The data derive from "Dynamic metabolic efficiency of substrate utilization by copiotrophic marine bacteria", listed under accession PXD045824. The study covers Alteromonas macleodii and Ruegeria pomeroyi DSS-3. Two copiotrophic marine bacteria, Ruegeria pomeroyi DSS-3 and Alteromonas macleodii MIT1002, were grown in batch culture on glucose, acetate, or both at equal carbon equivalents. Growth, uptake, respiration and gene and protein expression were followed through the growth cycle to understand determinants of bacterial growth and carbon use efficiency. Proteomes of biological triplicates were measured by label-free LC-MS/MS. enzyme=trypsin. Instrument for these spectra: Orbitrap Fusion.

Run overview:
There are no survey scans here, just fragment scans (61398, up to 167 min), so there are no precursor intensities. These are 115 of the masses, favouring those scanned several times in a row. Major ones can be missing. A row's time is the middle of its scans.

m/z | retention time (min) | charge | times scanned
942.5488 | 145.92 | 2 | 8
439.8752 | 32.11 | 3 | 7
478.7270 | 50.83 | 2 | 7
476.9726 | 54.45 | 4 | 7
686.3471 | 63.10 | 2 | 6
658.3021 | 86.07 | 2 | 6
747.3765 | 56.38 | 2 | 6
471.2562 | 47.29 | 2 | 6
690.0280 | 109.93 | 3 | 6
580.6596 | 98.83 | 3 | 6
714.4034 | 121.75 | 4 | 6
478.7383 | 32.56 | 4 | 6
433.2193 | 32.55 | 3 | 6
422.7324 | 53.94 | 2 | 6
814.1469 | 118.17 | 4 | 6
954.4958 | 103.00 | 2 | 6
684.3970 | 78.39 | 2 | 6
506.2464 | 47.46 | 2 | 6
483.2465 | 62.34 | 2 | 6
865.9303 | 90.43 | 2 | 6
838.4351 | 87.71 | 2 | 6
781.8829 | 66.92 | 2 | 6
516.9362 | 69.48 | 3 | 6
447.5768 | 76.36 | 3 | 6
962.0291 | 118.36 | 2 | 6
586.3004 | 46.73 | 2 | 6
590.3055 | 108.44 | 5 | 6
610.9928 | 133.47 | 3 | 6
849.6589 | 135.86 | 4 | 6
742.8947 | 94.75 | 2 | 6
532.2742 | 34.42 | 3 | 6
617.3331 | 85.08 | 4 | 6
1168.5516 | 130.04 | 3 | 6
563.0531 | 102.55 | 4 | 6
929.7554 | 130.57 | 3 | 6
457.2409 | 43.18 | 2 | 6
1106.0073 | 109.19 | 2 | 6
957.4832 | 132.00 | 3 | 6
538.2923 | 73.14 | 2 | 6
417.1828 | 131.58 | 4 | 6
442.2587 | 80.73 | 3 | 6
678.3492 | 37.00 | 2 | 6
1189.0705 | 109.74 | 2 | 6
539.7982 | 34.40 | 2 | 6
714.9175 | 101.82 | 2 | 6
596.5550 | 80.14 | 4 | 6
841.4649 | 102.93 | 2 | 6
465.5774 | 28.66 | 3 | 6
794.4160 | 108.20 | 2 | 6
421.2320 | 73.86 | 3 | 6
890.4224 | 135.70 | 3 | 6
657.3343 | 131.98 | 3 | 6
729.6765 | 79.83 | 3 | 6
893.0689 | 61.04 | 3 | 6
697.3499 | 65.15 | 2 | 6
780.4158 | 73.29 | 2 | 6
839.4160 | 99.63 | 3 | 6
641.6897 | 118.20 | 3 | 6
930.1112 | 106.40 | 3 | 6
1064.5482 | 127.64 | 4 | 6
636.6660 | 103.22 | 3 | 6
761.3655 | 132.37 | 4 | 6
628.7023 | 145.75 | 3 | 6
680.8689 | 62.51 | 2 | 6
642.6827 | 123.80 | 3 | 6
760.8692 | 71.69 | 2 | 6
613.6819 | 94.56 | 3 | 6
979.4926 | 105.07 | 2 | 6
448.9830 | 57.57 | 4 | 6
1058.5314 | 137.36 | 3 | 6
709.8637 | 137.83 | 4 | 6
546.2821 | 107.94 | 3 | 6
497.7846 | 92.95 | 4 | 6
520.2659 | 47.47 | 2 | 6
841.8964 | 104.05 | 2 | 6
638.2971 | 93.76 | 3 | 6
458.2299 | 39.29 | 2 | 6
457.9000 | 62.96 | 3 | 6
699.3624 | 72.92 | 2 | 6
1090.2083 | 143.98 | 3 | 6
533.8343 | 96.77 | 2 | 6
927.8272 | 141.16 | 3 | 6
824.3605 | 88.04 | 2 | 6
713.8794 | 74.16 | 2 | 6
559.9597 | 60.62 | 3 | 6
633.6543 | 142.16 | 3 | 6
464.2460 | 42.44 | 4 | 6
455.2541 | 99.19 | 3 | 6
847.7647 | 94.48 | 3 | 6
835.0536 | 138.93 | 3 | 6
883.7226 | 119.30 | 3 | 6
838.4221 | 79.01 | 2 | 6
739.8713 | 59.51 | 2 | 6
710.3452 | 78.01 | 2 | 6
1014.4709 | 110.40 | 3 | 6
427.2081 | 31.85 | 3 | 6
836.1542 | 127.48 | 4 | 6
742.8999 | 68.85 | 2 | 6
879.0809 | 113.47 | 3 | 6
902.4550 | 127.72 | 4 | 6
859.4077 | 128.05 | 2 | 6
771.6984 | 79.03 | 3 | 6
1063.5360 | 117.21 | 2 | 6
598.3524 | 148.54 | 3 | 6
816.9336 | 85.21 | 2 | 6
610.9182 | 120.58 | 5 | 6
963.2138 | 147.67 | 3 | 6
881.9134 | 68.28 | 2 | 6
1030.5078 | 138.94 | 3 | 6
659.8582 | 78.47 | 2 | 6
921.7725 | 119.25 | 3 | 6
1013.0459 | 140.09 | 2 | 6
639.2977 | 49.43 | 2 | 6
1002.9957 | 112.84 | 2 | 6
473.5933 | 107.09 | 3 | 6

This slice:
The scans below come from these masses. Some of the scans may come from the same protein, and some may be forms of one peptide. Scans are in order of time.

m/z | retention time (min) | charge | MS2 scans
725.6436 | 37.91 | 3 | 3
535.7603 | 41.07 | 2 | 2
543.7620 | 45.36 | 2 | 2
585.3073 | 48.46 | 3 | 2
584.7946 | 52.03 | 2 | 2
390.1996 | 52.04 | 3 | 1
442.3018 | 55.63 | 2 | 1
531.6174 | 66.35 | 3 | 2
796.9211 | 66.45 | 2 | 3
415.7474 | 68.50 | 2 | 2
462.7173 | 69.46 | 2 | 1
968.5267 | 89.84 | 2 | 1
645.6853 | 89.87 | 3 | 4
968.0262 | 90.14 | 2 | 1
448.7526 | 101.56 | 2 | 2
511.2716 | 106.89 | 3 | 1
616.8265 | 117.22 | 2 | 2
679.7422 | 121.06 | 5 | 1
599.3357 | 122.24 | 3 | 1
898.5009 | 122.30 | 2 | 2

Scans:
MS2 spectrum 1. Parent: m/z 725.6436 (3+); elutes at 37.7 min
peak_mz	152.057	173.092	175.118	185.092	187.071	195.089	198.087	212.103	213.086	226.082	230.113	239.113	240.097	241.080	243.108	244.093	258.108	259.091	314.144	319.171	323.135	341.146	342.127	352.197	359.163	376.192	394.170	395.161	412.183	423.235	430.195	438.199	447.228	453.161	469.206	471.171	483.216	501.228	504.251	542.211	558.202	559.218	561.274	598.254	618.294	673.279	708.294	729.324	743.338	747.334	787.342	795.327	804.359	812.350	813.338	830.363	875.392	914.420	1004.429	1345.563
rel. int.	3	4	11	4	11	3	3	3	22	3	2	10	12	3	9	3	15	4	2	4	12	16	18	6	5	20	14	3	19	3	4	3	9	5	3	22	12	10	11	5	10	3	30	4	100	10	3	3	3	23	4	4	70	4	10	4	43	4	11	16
Fragment assignments:
  175.118 y_1 +R
  319.171 y_3 +GS
  376.192 y_4 +G
  447.228 y_5 +A
  504.251 y_6 +G
  561.274 y_7 +G
  618.294 y_8 +G
  747.334 y_9 +E
  804.359 y_10 +G
  875.392 y_11 +A
  438.199 y_11 2+
  1004.429 y_12 +E
  1345.563 y_15 +PDE
  673.279 y_15 2+
  258.108 b_2 +EQ
  430.195 b_4 +TA
  501.228 b_5 +A
  743.338 b_7 +NQ
  830.363 b_8 +S
  729.324 y_9-H2O
  787.342 y_10-NH3
  394.170 y_10-NH3 2+
  708.294 y_16-NH3 2+
  240.097 b_2-H2O
  241.080 b_2-NH3
  341.146 b_3-H2O
  342.127 b_3-NH3
  412.183 b_4-H2O
  483.216 b_5-H2O
  598.254 b_6-NH3
  812.350 b_8-H2O
  813.338 b_8-NH3
  230.113 a_2
  173.092 internal TA
  185.092 internal SP
  187.071 internal GE
  213.086 internal PD
  226.082 internal GEG-H2O
  243.108 internal NQ
  244.093 internal GEG
  259.091 internal EE
  314.144 internal ANQ
  471.171 internal PDEE
  542.211 internal PDEEA
Suggested sequence: EQTAANQSPDEEAGEGGGAGGSR
How sure: 99%
Protein: Mechanosensitive ion channel family protein (SPO1871, Q5LS97)

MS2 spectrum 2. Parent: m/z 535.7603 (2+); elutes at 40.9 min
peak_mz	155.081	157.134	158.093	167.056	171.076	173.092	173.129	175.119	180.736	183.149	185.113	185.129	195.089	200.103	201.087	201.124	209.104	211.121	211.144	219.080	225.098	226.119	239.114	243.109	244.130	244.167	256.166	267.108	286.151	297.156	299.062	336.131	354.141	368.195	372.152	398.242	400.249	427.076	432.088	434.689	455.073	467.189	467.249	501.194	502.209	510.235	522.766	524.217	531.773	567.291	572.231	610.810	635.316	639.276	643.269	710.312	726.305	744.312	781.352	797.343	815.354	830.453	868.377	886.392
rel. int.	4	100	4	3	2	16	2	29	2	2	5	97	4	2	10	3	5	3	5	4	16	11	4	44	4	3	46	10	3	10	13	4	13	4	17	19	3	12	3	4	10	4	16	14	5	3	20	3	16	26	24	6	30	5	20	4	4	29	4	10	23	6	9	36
Fragment assignments:
  243.109 y_2 +HS
  372.152 y_3 +E
  501.194 y_4 +E
  572.231 y_5 +A
  643.269 y_6 +A
  744.312 y_7 +T
  815.354 y_8 +A
  886.392 y_9 +A
  185.129 b_2 +AL
  256.166 b_3 +A
  225.098 y_2-H2O
  354.141 y_3-H2O
  726.305 y_7-H2O
  797.343 y_8-H2O
  868.377 y_9-H2O
  434.689 y_9-H2O 2+
  157.134 a_2
  155.081 internal AT-H2O
  173.092 internal AT
  201.087 internal AE
  226.119 internal AAT-H2O
  239.114 internal EH-CO
  244.130 internal AAT
  267.108 internal EH
  467.189 internal AEEH
Suggested sequence: ALAATAAEEHS
How sure: 99%
Protein: Voltage-gated chloride channel family protein (SPO1208, Q5LU50)

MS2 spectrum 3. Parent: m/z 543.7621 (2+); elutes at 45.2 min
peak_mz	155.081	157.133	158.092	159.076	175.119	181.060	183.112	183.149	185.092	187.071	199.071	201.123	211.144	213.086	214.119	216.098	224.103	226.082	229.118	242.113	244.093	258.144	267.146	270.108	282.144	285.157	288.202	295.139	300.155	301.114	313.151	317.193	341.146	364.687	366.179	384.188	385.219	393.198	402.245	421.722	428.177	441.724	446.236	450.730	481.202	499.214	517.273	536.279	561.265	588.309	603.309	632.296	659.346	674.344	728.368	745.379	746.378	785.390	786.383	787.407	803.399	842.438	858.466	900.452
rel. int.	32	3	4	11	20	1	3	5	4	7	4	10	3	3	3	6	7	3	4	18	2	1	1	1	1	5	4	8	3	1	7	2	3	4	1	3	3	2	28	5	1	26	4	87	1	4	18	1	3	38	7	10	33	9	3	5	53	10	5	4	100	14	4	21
Fragment assignments:
  175.119 y_1 +R
  288.202 y_2 +L
  402.245 y_3 +N
  517.273 y_4 +D
  588.309 y_5 +A
  659.346 y_6 +A
  746.378 y_7 +S
  803.399 y_8 +G
  900.452 y_9 +P
  450.730 y_9 2+
  187.071 b_2 +AD
  341.146 b_4 +PG
  428.177 b_5 +S
  499.214 b_6 +A
  158.092 y_1-NH3
  385.219 y_3-NH3
  728.368 y_7-H2O
  364.687 y_7-H2O 2+
  785.390 y_8-H2O
  393.198 y_8-H2O 2+
  441.724 y_9-H2O 2+
  481.202 b_6-H2O
  159.076 a_2
  313.151 a_4
  155.081 internal PG
  185.092 internal DP-CO
  213.086 internal DP
  216.098 internal GSA
  224.103 internal PGS-H2O
  242.113 internal PGS
  270.108 internal DPG
  301.114 internal ADN
  384.188 internal PGSAA
Suggested sequence: ADPGSAADNLR
How sure: 99%
Protein: Mechanosensitive ion channel family protein (SPO1871, Q5LS97)
Likely interfering peptide: EVALAGAQAEK, 2+, precursor 543.79. Ions: b_2 229.118, b_3 300.155, y_6 603.309, y_7 674.344, y_9 858.466

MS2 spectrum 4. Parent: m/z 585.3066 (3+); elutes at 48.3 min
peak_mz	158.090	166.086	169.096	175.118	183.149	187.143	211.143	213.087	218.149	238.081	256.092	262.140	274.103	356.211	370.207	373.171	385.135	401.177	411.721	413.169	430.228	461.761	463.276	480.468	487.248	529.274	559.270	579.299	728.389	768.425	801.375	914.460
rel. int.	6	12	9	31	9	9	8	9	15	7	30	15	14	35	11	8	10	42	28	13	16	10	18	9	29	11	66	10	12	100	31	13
Fragment assignments:
  262.140 y_2 +DK
  559.270 y_5 +PAE
  801.375 y_8 +GGQ
  914.460 y_9 +L
  401.177 b_3 +RED
  529.274 b_4 +K
  370.207 b_6 2+ +PL
  373.171 y_3-H2O
  411.721 b_7-H2O 2+
  579.299 prec-H2O 3+
  413.169 internal PAED
Suggested sequence: REDKPLTLGGQPAEDK
How sure: 90%
Protein: Octanoyltransferase (lipB, Q5LTM4)

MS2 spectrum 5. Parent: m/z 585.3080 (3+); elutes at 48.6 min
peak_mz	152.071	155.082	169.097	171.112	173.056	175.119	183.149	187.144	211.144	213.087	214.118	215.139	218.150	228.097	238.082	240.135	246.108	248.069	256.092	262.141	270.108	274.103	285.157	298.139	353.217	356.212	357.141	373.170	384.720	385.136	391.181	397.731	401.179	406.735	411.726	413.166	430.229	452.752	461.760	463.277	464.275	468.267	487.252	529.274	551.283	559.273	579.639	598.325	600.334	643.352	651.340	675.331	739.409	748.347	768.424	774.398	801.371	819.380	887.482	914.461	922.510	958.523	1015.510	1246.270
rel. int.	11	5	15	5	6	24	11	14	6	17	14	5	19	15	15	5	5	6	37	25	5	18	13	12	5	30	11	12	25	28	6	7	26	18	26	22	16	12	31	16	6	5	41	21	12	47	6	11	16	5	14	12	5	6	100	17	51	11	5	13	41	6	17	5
The same precursor as scan 4 and at about the same time. Shared peaks include that scan's b_3, b_4, y_2, y_5, y_8 and y_9.
Fragment assignments:
  262.141 y_2 +DK
  391.181 y_3 +E
  559.273 y_5 +PA
  801.371 y_8 +GGQ
  914.461 y_9 +L
  1015.510 y_10 +T
  401.179 b_3 +RED
  529.274 b_4 +K
  739.409 b_6 +PL
  598.325 b_11 2+
  373.170 y_3-H2O
  411.726 b_7-H2O 2+
  468.267 b_8-H2O 2+
  579.639 prec-NH3 3+
  298.139 internal PAE
  413.166 internal PAED
Suggested sequence: REDKPLTLGGQPAEDK
How sure: 99%
Protein: Octanoyltransferase (lipB, Q5LTM4)

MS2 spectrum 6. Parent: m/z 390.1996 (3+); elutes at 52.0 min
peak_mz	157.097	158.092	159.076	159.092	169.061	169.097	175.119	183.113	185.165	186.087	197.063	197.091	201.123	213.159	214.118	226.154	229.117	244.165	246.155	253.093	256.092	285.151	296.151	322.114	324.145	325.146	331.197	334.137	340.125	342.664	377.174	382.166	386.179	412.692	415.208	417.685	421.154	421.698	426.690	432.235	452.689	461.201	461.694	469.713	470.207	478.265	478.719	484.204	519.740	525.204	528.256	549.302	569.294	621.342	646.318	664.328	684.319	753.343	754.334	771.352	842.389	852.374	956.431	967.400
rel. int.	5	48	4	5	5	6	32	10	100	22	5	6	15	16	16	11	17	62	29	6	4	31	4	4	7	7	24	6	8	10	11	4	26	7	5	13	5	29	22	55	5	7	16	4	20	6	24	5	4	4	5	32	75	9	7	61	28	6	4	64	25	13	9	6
Fragment assignments:
  175.119 y_1 +R
  246.155 y_2 +A
  432.235 y_3 +W
  569.294 y_4 +H
  285.151 y_4 2+
  684.319 y_5 +D
  342.664 y_5 2+
  771.352 y_6 +S
  386.179 y_6 2+
  842.389 y_7 +A
  421.698 y_7 2+
  956.431 y_8 +N
  478.719 y_8 2+
  528.256 y_9 2+ +V
  213.159 b_2 +LV
  158.092 y_1-NH3
  415.208 y_3-NH3
  753.343 y_6-H2O
  377.174 y_6-H2O 2+
  412.692 y_7-H2O 2+
  469.713 y_8-H2O 2+
  470.207 y_8-NH3 2+
  519.740 y_9-NH3 2+
  185.165 a_2
  159.076 internal AS
  186.087 internal NA
  214.118 internal VN
  253.093 internal DH
  296.151 internal HW-CO
  322.114 internal SDH-H2O
  324.145 internal HW
  340.125 internal SDH
  159.092 immonium W
Suggested sequence: LVNASDHWAR
How sure: 99%
Protein: Mechanosensitive ion channel family protein (SPO1871, Q5LS97)
Likely interfering peptide: IDAFSPK, 2+, precursor 389.21. Ions: b_2 229.117, y_2 244.165, y_3 331.197, y_4 478.265, y_5 549.302, y_6 664.328

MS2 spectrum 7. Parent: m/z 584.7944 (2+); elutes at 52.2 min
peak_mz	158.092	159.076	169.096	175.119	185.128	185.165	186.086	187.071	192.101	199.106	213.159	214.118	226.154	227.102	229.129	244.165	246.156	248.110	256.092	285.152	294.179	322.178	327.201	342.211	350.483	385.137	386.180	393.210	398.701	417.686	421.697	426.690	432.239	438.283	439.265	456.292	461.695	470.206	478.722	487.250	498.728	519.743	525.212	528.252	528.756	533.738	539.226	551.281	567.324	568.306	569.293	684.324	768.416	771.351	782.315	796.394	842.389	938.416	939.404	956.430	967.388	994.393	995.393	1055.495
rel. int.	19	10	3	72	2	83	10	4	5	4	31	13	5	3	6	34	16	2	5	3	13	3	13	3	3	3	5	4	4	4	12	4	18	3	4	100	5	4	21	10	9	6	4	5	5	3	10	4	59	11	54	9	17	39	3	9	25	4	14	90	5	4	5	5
The same neutral mass as scan 6, in a different charge state and at about the same time. Shared peaks include that scan's y_5, y_6, y_6 2+, y_7, y_7 2+, y_8, y_8 2+ and y_9 2+.
Fragment assignments:
  175.119 y_1 +R
  246.156 y_2 +A
  432.239 y_3 +W
  569.293 y_4 +H
  684.324 y_5 +D
  771.351 y_6 +S
  386.180 y_6 2+
  842.389 y_7 +A
  421.697 y_7 2+
  956.430 y_8 +N
  478.722 y_8 2+
  1055.495 y_9 +V
  528.252 y_9 2+
  213.159 b_2 +LV
  327.201 b_3 +N
  158.092 y_1-NH3
  229.129 y_2-NH3
  551.281 y_4-H2O
  938.416 y_8-H2O
  939.404 y_8-NH3
  470.206 y_8-NH3 2+
  519.743 y_9-NH3 2+
  185.165 a_2
  159.076 internal AS
  186.086 internal NA
  214.118 internal VN
  528.756 y_9 2+ iso1
Suggested sequence: LVNASDHWAR
How sure: 99%
Protein: Mechanosensitive ion channel family protein (SPO1871, Q5LS97)

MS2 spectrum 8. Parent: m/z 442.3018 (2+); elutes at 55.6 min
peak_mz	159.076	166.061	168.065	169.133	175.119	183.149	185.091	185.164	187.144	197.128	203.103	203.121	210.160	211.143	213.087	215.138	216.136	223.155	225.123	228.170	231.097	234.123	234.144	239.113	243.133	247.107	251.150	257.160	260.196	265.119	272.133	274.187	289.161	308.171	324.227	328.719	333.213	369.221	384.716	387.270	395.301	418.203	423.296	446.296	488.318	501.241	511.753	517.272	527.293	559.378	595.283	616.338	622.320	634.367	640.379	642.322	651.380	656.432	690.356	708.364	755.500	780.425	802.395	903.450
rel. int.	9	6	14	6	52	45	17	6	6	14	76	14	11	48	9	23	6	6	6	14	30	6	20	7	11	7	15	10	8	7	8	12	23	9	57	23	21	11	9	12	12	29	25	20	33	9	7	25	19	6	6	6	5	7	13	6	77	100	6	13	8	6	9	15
Fragment assignments:
  234.144 y_2 +SK
  333.213 y_3 +V
  446.296 y_4 +L
  559.378 y_5 +L
  656.432 y_6 +P
  328.719 y_6 2+
  755.500 y_7 +V
  228.170 b_2 +KV
  216.136 y_2-H2O
  215.138 y_4-NH3 2+
  210.160 b_2-H2O
  211.143 b_2-NH3
  324.227 internal PLL
  423.296 internal VPLL
Suggested sequence: KVPLLVSK
How sure: 99%
Protein: Mechanosensitive ion channel family protein (SPO1871, Q5LS97)
Likely interfering peptide: TEYTIVR, 2+, precursor 441.24. Ions: y_1 175.119, b_2 231.097, y_2 274.187, y_3 387.270, y_4 488.318, y_5 651.380, y_6 780.425

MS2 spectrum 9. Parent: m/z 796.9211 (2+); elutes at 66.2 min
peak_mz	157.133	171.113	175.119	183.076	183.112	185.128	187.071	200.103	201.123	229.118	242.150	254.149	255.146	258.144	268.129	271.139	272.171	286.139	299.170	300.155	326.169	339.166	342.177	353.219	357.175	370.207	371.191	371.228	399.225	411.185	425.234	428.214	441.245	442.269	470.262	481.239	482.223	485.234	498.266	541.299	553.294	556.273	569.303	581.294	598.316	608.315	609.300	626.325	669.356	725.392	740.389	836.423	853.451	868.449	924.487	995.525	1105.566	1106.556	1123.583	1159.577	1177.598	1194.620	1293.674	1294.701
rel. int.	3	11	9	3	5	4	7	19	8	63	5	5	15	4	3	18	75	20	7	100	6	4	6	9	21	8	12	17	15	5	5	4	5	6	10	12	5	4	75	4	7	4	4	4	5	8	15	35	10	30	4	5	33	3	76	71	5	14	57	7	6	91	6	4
Fragment assignments:
  175.119 y_1 +R
  272.171 y_2 +P
  498.266 y_4 +PE
  626.325 y_5 +Q
  725.392 y_6 +V
  853.451 y_7 +Q
  924.487 y_8 +A
  995.525 y_9 +A
  1123.583 y_10 +Q
  1194.620 y_11 +A
  229.118 b_2 +LD
  300.155 b_3 +A
  399.225 b_4 +V
  470.262 b_5 +A
  598.316 b_6 +Q
  669.356 b_7 +A
  740.389 b_8 +A
  868.449 b_9 +Q
  255.146 y_2-NH3
  481.239 y_4-NH3
  608.315 y_5-H2O
  609.300 y_5-NH3
  836.423 y_7-NH3
  1105.566 y_10-H2O
  1106.556 y_10-NH3
  553.294 y_10-H2O 2+
  1177.598 y_11-NH3
  581.294 b_6-NH3
  201.123 a_2
  371.228 a_4
  171.113 internal AV
  187.071 internal DA
  200.103 internal AQ
  242.150 internal AVA
  271.139 internal AQA
  286.139 internal DAV
  299.170 internal VAQ
  342.177 internal AQAA
  357.175 internal DAVA
  370.207 internal AVAQ
Suggested sequence: LDAVAQAAQVQPEPR
How sure: 99%
Protein: Mechanosensitive ion channel family protein (SPO1871, Q5LS97)

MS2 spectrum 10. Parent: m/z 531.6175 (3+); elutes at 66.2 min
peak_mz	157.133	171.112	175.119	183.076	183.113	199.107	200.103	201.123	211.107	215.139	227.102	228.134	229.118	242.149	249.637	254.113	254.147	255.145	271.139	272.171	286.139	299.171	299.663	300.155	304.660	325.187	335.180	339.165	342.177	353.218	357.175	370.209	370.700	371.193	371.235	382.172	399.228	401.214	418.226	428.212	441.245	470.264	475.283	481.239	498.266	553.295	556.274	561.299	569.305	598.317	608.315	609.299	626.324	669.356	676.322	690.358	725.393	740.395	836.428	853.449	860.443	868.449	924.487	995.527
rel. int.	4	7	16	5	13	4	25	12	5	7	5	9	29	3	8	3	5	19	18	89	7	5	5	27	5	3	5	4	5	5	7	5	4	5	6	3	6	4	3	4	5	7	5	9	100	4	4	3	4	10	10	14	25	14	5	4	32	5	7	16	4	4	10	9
Same neutral mass as scan 9, at another charge and at about the same time. Shared peaks include scan 9's y_1, y_2, y_4, y_5, y_6, y_7, y_8 and y_9.
Fragment assignments:
  175.119 y_1 +R
  272.171 y_2 +P
  401.214 y_3 +E
  498.266 y_4 +P
  249.637 y_4 2+
  626.324 y_5 +Q
  725.393 y_6 +V
  853.449 y_7 +Q
  924.487 y_8 +A
  995.527 y_9 +A
  229.118 b_2 +LD
  300.155 b_3 +A
  399.228 b_4 +V
  470.264 b_5 +A
  598.317 b_6 +Q
  669.356 b_7 +A
  740.395 b_8 +A
  868.449 b_9 +Q
  255.145 y_2-NH3
  481.239 y_4-NH3
  608.315 y_5-H2O
  609.299 y_5-NH3
  304.660 y_5-H2O 2+
  836.428 y_7-NH3
  418.226 y_7-H2O 2+
  553.295 y_10-H2O 2+
  211.107 b_2-H2O
  201.123 a_2
  171.112 internal AV
  199.107 internal PE-CO
  200.103 internal AQ
  227.102 internal PE
  228.134 internal QV
  242.149 internal AVA
  271.139 internal AQA
  286.139 internal DAV
  299.171 internal VAQ
  325.187 internal VQP
  342.177 internal AQAA
  357.175 internal DAVA
  370.209 internal AVAQ
Suggested sequence: LDAVAQAAQVQPEPR
How sure: 99%
Protein: Mechanosensitive ion channel family protein (SPO1871, Q5LS97)

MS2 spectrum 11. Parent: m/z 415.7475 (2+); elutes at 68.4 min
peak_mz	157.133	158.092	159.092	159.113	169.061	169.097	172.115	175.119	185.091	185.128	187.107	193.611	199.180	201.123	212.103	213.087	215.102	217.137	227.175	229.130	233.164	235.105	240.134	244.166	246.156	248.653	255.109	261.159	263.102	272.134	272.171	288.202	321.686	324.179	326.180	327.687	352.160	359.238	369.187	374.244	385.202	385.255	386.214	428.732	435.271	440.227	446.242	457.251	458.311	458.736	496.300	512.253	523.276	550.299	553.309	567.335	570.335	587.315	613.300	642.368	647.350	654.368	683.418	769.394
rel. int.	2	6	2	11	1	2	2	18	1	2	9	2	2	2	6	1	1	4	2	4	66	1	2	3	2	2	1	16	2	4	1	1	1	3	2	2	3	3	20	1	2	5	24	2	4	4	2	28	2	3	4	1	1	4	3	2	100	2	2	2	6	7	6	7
Fragment assignments:
  175.119 y_1 +R
  386.214 y_3 +PN
  457.251 y_4 +A
  229.130 y_4 2+
  570.335 y_5 +L
  683.418 y_6 +I
  261.159 b_2 +FI
  374.244 b_3 +L
  158.092 y_1-NH3
  272.134 y_2-NH3
  369.187 y_3-NH3
  440.227 y_4-NH3
  553.309 y_5-NH3
  233.164 a_2
  157.133 internal LA-CO
  169.097 internal AP
  185.128 internal LA
  199.180 internal IL-CO
  212.103 internal PN
  227.175 internal IL
Suggested sequence: FILAPNR
How sure: 99%
Protein: Mechanosensitive ion channel family protein (SPO1871, Q5LS97)
Likely interfering peptide: AASVFDSAHLAR, 3+, precursor 415.55. Ions: y_2 246.156, y_3 359.238, y_4 496.300, y_5 567.335, y_6 654.368, y_7 769.394

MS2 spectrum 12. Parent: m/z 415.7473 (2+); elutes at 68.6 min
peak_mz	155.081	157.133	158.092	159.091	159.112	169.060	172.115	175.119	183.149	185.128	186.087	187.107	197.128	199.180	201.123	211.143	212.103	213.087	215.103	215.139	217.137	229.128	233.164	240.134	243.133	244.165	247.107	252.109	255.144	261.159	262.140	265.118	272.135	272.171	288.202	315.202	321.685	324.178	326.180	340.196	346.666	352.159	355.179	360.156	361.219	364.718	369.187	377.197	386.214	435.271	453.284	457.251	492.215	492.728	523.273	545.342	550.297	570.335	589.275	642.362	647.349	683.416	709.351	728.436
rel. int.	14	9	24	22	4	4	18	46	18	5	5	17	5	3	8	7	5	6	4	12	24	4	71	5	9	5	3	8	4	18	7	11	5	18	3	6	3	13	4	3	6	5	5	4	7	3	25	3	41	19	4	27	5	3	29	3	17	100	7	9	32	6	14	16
Same precursor as scan 11 and at about the same time. Shared peaks include scan 11's b_2, y_1, y_3, y_4, y_4 2+, y_5 and y_6.
Fragment assignments:
  175.119 y_1 +R
  386.214 y_3 +PN
  457.251 y_4 +A
  229.128 y_4 2+
  570.335 y_5 +L
  683.416 y_6 +I
  261.159 b_2 +FI
  158.092 y_1-NH3
  272.135 y_2-NH3
  369.187 y_3-NH3
  233.164 a_2
  157.133 internal LA-CO
  185.128 internal LA
  212.103 internal PN
Suggested sequence: FILAPNR
How sure: 98%
Protein: Mechanosensitive ion channel family protein (SPO1871, Q5LS97)

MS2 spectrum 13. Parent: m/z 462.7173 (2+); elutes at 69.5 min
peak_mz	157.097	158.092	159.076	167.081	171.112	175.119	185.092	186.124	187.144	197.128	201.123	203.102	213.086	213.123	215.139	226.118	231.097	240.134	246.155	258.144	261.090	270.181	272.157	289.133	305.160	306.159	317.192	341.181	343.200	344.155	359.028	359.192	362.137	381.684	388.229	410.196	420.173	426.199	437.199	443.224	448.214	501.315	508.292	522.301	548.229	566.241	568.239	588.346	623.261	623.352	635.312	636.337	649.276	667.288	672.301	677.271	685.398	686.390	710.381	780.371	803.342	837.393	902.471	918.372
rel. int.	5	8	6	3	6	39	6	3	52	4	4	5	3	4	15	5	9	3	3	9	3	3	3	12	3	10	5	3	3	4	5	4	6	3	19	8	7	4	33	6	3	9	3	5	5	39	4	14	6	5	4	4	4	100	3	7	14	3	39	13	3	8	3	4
Fragment assignments:
  175.119 y_1 +R
  306.159 y_2 +M
  437.199 y_3 +M
  566.241 y_4 +E
  667.288 y_5 +T
  780.371 y_6 +L
  837.393 y_7 +G
  258.144 b_3 +SGL
  359.192 b_4 +T
  158.092 y_1-NH3
  289.133 y_2-NH3
  420.173 y_3-NH3
  548.229 y_4-H2O
  649.276 y_5-H2O
  381.684 y_6-H2O 2+
  410.196 y_7-H2O 2+
  240.134 b_3-H2O
  341.181 b_4-H2O
  171.112 internal GL
  187.144 internal LT-CO
  197.128 internal LT-H2O
  203.102 internal TE-CO
  213.086 internal TE-H2O
  215.139 internal LT
  231.097 internal TE
  261.090 internal EM
  362.137 internal TEM
Suggested sequence: SGLTEMMR
How sure: 99%
Protein: Mechanosensitive ion channel family protein (SPO1871, Q5LS97)
Likely interfering peptide: VGLVVDMSHSADR, 3+, precursor 462.57. Ions: b_2 157.097, b_3 270.181, y_4 448.214, y_6 672.301, y_7 803.342, y_8 918.372

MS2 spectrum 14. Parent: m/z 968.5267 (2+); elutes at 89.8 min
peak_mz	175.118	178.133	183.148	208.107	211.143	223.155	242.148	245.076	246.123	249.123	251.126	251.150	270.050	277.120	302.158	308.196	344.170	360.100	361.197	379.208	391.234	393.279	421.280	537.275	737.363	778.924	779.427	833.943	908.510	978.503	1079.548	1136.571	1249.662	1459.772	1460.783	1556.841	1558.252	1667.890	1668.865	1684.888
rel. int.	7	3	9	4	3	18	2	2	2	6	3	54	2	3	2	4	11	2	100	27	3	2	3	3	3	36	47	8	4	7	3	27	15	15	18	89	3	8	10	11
Fragment assignments:
  175.118 y_1 +R
  537.275 y_4 +QAY
  737.363 y_6 +AE
  978.503 y_9 +GAI
  1079.548 y_10 +T
  1136.571 y_11 +G
  1249.662 y_12 +I
  1459.772 y_14 +PI
  1556.841 y_15 +P
  778.924 y_15 2+
  1684.888 y_16 +Q
  251.150 b_2 +HL
  379.208 b_3 +Q
  1667.890 y_16-NH3
  833.943 y_16-H2O 2+
  361.197 b_3-H2O
  223.155 a_2
  183.148 internal PI-CO
  211.143 internal PI
  242.148 internal LQ
  308.196 internal PPI
  421.280 internal PPII
  779.427 y_15 2+ iso1
  1460.783 y_14 iso1
Suggested sequence: HLQPPIIGTGAIAEQAYR with an M+1 precursor
How sure: 99%
Protein: Mechanosensitive ion channel family protein (SPO1871, Q5LS97)

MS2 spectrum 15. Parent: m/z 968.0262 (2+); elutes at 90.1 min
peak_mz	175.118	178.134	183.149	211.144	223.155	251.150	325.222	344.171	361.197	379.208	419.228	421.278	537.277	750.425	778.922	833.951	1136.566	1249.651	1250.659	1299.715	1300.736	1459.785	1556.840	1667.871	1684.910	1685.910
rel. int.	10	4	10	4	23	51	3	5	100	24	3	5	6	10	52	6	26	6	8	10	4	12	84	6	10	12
Fragment assignments:
  175.118 y_1 +R
  537.277 y_4 +QAY
  1136.566 y_11
  1249.651 y_12 +I
  1459.785 y_14 +PI
  1556.840 y_15 +P
  778.922 y_15 2+
  1684.910 y_16 +Q
  251.150 b_2 +HL
  379.208 b_3 +Q
  1667.871 y_16-NH3
  833.951 y_16-H2O 2+
  361.197 b_3-H2O
  223.155 a_2
  183.149 internal PI-CO
  211.144 internal PI
  421.278 internal PPII
  1250.659 y_12 iso1
  1685.910 y_16 iso1
Suggested sequence: HLQPPIIGTGAIAEQAYR
How sure: 90%
Protein: Mechanosensitive ion channel family protein (SPO1871, Q5LS97)

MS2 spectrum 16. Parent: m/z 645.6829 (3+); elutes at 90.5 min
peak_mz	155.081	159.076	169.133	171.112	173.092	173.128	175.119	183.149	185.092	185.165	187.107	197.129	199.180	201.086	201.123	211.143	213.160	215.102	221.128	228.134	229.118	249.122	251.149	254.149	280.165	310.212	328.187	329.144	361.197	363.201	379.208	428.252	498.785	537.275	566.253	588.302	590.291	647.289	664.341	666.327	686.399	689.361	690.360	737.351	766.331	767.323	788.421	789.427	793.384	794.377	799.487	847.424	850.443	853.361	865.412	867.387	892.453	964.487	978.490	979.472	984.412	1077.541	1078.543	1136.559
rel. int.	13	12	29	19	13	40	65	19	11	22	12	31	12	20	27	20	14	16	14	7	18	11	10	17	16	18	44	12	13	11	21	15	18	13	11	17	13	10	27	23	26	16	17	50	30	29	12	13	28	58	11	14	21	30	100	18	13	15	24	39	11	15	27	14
Same neutral mass as scan 15, at another charge and at about the same time. Shared peaks include scan 15's b_2, b_3, y_1, y_4 and y_11.
Fragment assignments:
  175.119 y_1 +R
  537.275 y_4 +QAY
  666.327 y_5 +E
  737.351 y_6 +A
  850.443 y_7 +I
  978.490 y_9 +GA
  1136.559 y_11 +GT
  251.149 b_2 +HL
  379.208 b_3 +Q
  686.399 b_6 +PPI
  799.487 b_7 +I
  361.197 b_3-H2O
  498.785 b_10-H2O 2+
  329.144 internal AEQ
Suggested sequence: HLQPPIIGTGAIAEQAYR
How sure: 99%
Protein: Mechanosensitive ion channel family protein (SPO1871, Q5LS97)

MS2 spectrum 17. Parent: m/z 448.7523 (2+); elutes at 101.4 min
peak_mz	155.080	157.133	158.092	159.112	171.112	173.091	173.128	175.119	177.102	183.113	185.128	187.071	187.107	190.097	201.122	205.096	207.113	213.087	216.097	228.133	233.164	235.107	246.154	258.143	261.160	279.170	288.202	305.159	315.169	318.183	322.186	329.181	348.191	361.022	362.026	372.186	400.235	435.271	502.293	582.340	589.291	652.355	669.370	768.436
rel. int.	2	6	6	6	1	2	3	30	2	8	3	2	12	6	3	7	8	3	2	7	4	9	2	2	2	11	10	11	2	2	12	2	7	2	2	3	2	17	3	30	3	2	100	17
Fragment assignments:
  175.119 y_1 +R
  322.186 y_2 +F
  435.271 y_3 +L
  582.340 y_4 +F
  669.370 y_5 +S
  768.436 y_6 +V
  228.133 b_3 +GAV
  315.169 b_4 +S
  158.092 y_1-NH3
  305.159 y_2-NH3
  159.112 internal VS-CO
  171.112 internal AV
  187.107 internal VS
  207.113 internal SF-CO
  233.164 internal FL-CO
  235.107 internal SF
  258.143 internal AVS
  261.160 internal FL
  348.191 internal SFL
Suggested sequence: GAVSFLFR
How sure: 99%
Protein: Mechanosensitive ion channel family protein (SPO1871, Q5LS97)

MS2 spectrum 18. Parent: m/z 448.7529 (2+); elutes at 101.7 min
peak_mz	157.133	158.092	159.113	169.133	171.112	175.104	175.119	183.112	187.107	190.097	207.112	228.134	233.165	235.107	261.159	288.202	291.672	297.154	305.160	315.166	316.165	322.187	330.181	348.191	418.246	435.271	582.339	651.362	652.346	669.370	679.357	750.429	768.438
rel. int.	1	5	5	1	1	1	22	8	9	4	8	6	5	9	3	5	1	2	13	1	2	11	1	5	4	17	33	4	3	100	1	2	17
The same precursor as scan 17 and at about the same time. Shared peaks include scan 17's b_3, b_4, y_1, y_2, y_3, y_4, y_5 and y_6.
Fragment assignments:
  175.119 y_1 +R
  322.187 y_2 +F
  435.271 y_3 +L
  582.339 y_4 +F
  291.672 y_4 2+
  669.370 y_5 +S
  768.438 y_6 +V
  228.134 b_3 +GAV
  315.166 b_4 +S
  158.092 y_1-NH3
  305.160 y_2-NH3
  418.246 y_3-NH3
  651.362 y_5-H2O
  652.346 y_5-NH3
  750.429 y_6-H2O
  297.154 b_4-H2O
  159.113 internal VS-CO
  171.112 internal AV
  187.107 internal VS
  207.112 internal SF-CO
  233.165 internal FL-CO
  235.107 internal SF
  261.159 internal FL
  330.181 internal SFL-H2O
  348.191 internal SFL
Suggested sequence: GAVSFLFR
How sure: 99%
Protein: Mechanosensitive ion channel family protein (SPO1871, Q5LS97)

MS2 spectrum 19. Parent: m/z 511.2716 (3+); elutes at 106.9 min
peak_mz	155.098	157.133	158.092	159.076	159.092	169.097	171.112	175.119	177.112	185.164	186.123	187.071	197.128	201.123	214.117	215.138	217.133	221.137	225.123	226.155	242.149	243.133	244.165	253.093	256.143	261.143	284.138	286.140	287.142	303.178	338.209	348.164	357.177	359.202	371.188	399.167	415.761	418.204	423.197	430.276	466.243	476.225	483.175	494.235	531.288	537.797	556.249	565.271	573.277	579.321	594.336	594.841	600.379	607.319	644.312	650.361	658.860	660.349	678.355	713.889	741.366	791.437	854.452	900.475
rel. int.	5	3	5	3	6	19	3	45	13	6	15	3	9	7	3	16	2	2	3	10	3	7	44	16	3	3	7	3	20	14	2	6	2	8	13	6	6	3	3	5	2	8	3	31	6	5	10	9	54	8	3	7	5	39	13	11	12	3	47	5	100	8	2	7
Fragment assignments:
  175.119 y_1 +R
  476.225 y_3 +WD
  573.277 y_4 +P
  287.142 y_4 2+
  644.312 y_5 +A
  741.366 y_6 +P
  371.188 y_6 2+
  854.452 y_7 +L
  253.093 b_2 +HD
  423.197 b_4 +LG
  494.235 b_5 +A
  607.319 b_6 +L
  678.355 b_7 +A
  791.437 b_8 +L
  158.092 y_1-NH3
  556.249 y_4-NH3
  348.164 b_3-H2O
  660.349 b_7-H2O
  466.243 a_5
  579.321 a_6
  650.361 a_7
  169.097 internal PA
  171.112 internal LG
  242.149 internal LGA
  256.143 internal PW-CO
  284.138 internal PW
  286.140 internal DLG
  357.177 internal DLGA
  399.167 internal PWD
  159.092 immonium W
Suggested sequence: HDLGALALPAPWDR
How sure: 99%
Protein: Phosphoglycerate mutase family protein (SPO0552, Q5LVZ2)
Likely interfering peptide: TGLRTLEEVLDARG, 3+, precursor 510.61. Ions: b_2 159.076, y_3 303.178, y_4 418.204, y_5 531.288, b_8 900.475

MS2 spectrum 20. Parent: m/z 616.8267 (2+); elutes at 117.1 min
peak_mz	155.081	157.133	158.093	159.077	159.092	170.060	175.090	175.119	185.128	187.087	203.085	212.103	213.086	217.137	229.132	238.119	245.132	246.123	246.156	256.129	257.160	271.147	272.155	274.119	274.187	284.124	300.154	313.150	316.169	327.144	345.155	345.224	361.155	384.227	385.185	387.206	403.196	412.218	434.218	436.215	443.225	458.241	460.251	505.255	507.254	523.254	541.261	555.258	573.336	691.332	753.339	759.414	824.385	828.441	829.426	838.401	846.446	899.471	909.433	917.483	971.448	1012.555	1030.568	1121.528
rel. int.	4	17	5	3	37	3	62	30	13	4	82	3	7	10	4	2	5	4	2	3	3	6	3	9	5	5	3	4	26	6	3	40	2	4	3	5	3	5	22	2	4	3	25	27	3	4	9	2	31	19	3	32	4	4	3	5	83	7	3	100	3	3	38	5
Fragment assignments:
  175.119 y_1 +R
  274.187 y_2 +V
  345.224 y_3 +A
  460.251 y_4 +D
  573.336 y_5 +L
  759.414 y_6 +W
  846.446 y_7 +S
  917.483 y_8 +A
  1030.568 y_9 +I
  203.085 b_2 +AM
  316.169 b_3 +I
  387.206 b_4 +A
  158.093 y_1-NH3
  257.160 y_2-NH3
  443.225 y_4-NH3
  828.441 y_7-H2O
  829.426 y_7-NH3
  899.471 y_8-H2O
  1012.555 y_9-H2O
  175.090 a_2
  159.077 internal AS
  217.137 internal MI-CO
  245.132 internal MI
  246.123 internal SW-CO
  274.119 internal SW
  300.154 internal LDA
  327.144 internal ASW-H2O
  345.155 internal ASW
  458.241 internal IASW
  159.092 immonium W
Suggested sequence: AMIASWLDAVR
How sure: 99%
Protein: Mechanosensitive ion channel family protein (SPO1871, Q5LS97)
Likely interfering peptide: ALPGTGVEPDAFWAGMAR, 3+, precursor 615.97. Ions: b_2 185.128, y_2 246.156, y_4 434.218, y_5 505.255, y_6 691.332, y_7 838.401, y_8 909.433

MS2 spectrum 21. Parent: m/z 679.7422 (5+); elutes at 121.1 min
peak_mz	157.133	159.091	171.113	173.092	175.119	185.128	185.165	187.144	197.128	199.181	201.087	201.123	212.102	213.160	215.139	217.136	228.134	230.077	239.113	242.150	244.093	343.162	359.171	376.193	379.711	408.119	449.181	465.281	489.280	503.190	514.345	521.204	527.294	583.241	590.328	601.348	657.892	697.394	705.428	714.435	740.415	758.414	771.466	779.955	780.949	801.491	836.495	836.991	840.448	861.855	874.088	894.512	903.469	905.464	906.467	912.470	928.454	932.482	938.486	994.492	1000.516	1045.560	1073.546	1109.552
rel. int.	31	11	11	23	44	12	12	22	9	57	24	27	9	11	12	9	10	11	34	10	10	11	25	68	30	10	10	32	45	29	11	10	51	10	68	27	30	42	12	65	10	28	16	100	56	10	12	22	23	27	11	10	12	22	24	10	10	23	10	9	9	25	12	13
Fragment assignments: nothing assigned
Suggested sequence: unidentified

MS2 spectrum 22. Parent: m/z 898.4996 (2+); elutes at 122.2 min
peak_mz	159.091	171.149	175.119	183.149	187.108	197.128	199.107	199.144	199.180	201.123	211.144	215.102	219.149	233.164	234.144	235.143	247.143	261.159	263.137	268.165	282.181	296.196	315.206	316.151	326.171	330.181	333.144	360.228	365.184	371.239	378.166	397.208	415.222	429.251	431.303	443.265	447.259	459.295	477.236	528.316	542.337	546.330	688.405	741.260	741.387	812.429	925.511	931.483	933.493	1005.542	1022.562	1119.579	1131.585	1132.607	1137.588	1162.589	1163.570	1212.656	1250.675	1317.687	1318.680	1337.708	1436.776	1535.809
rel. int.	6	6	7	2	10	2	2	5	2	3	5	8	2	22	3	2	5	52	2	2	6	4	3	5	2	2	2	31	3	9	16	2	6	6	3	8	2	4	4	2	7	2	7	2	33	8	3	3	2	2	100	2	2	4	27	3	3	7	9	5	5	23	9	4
Fragment assignments:
  175.119 y_1 +R
  371.239 y_3 +PV
  741.387 y_7
  812.429 y_8 +A
  925.511 y_9 +L
  1022.562 y_10 +P
  1137.588 y_11 +D
  1250.675 y_12 +L
  1337.708 y_13 +S
  1436.776 y_14 +V
  261.159 b_2 +LF
  360.228 b_3 +V
  459.295 b_4 +V
  546.330 b_5 +S
  1005.542 y_10-NH3
  1119.579 y_11-H2O
  528.316 b_5-H2O
  233.164 a_2
  431.303 a_4
  171.149 internal VV-CO
  183.149 internal PL-CO
  187.108 internal VS
  197.128 internal PV
  199.144 internal VV
  201.123 internal SL
  211.144 internal PL
  219.149 internal FV-CO
  247.143 internal FV
  282.181 internal PLA
  316.151 internal SLD
  326.171 internal LDP
  397.208 internal DPLA
Suggested sequence: LFVVSLDPLAPSGEPVR
How sure: 99%
Protein: Phosphoglycerate mutase family protein (SPO0552, Q5LVZ2)
Likely interfering peptide: DVYVWTVNEPLLMSK, 2+, precursor 897.46. Ions: b_2 215.102, y_2 234.144, y_3 365.184, b_3 378.166, b_4 477.236, y_6 688.405, y_11 1317.687

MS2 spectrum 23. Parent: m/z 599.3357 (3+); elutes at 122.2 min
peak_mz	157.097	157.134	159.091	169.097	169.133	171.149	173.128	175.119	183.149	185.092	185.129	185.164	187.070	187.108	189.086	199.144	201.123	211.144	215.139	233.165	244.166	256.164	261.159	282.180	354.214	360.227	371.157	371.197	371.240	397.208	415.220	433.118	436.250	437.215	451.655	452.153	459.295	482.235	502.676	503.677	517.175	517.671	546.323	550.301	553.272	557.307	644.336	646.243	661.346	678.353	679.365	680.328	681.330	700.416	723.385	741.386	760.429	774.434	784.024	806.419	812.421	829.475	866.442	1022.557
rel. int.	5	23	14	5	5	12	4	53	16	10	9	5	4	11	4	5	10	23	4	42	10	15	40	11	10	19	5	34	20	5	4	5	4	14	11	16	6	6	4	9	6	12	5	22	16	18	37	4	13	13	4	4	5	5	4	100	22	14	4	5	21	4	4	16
Same neutral mass as scan 22, in a different charge state and at about the same time. The peaks in common include scan 22's b_3, b_4, b_5, y_1, y_3, y_7, y_8 and y_10.
Fragment assignments:
  175.119 y_1 +R
  371.240 y_3 +PV
  557.307 y_5 +GE
  644.336 y_6 +S
  741.386 y_7 +P
  371.197 y_7 2+
  812.421 y_8 +A
  1022.557 y_10 +PL
  261.159 b_2 +LF
  360.227 b_3 +V
  459.295 b_4 +V
  546.323 b_5 +S
  774.434 b_7 +LD
  354.214 y_3-NH3
  723.385 y_7-H2O
  233.165 a_2
  157.097 internal PS-CO
  157.134 internal LA-CO
  169.097 internal AP
  171.149 internal VV-CO
  173.128 internal SL-CO
  183.149 internal PL-CO
  185.092 internal PS
  185.129 internal LA
  187.070 internal GE
  187.108 internal VS
  199.144 internal VV
  201.123 internal SL
  211.144 internal PL
  282.180 internal PLA
  371.157 internal PSGE
  397.208 internal DPLA
  415.220 internal VSLD
Suggested sequence: LFVVSLDPLAPSGEPVR
How sure: 99%
Protein: Phosphoglycerate mutase family protein (SPO0552, Q5LVZ2)

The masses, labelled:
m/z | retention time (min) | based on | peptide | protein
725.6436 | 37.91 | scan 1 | EQTAANQSPDEEAGEGGGAGGSR | Mechanosensitive ion channel family protein (Q5LS97)
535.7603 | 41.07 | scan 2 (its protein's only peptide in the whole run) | ALAATAAEEHS | Voltage-gated chloride channel family protein (Q5LU50) (rests on one peptide)
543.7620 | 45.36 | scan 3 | ADPGSAADNLR | Mechanosensitive ion channel family protein (Q5LS97)
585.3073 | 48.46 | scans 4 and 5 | REDKPLTLGGQPAEDK | lipB
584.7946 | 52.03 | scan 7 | LVNASDHWAR | Mechanosensitive ion channel family protein (Q5LS97)
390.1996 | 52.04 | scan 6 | LVNASDHWAR | Mechanosensitive ion channel family protein (Q5LS97)
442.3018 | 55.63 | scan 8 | KVPLLVSK | Mechanosensitive ion channel family protein (Q5LS97)
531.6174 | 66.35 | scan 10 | LDAVAQAAQVQPEPR | Mechanosensitive ion channel family protein (Q5LS97)
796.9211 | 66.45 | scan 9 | LDAVAQAAQVQPEPR | Mechanosensitive ion channel family protein (Q5LS97)
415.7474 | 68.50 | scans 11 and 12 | FILAPNR | Mechanosensitive ion channel family protein (Q5LS97)
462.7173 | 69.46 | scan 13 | SGLTEMMR | Mechanosensitive ion channel family protein (Q5LS97)
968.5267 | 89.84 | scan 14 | HLQPPIIGTGAIAEQAYR with an M+1 precursor | Mechanosensitive ion channel family protein (Q5LS97)
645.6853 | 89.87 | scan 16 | HLQPPIIGTGAIAEQAYR | Mechanosensitive ion channel family protein (Q5LS97)
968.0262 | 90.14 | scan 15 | HLQPPIIGTGAIAEQAYR | Mechanosensitive ion channel family protein (Q5LS97)
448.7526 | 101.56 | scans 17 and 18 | GAVSFLFR | Mechanosensitive ion channel family protein (Q5LS97)
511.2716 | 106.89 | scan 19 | HDLGALALPAPWDR | Phosphoglycerate mutase family protein (Q5LVZ2)
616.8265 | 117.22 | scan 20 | AMIASWLDAVR | Mechanosensitive ion channel family protein (Q5LS97)
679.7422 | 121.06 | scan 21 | unassigned | -
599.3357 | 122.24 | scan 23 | LFVVSLDPLAPSGEPVR | Phosphoglycerate mutase family protein (Q5LVZ2)
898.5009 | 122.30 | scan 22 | LFVVSLDPLAPSGEPVR | Phosphoglycerate mutase family protein (Q5LVZ2)

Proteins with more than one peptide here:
- Scans 1, 3, 6, 7, 8, 9, 10, 11, 12, 13, 14, 15, 16, 17, 18 and 20: 10 peptides of Mechanosensitive ion channel family protein (SPO1871, Q5LS97). These scans cover residues 73-87, 100-118, 166-184, 236-242, 247-256, 312-319, 394-411 and 483-505 of its 757 residues.
- Scans 19, 22 and 23: 2 peptides of Phosphoglycerate mutase family protein (SPO0552, Q5LVZ2). These scans cover residues 34-47 and 170-186 of its 194 residues.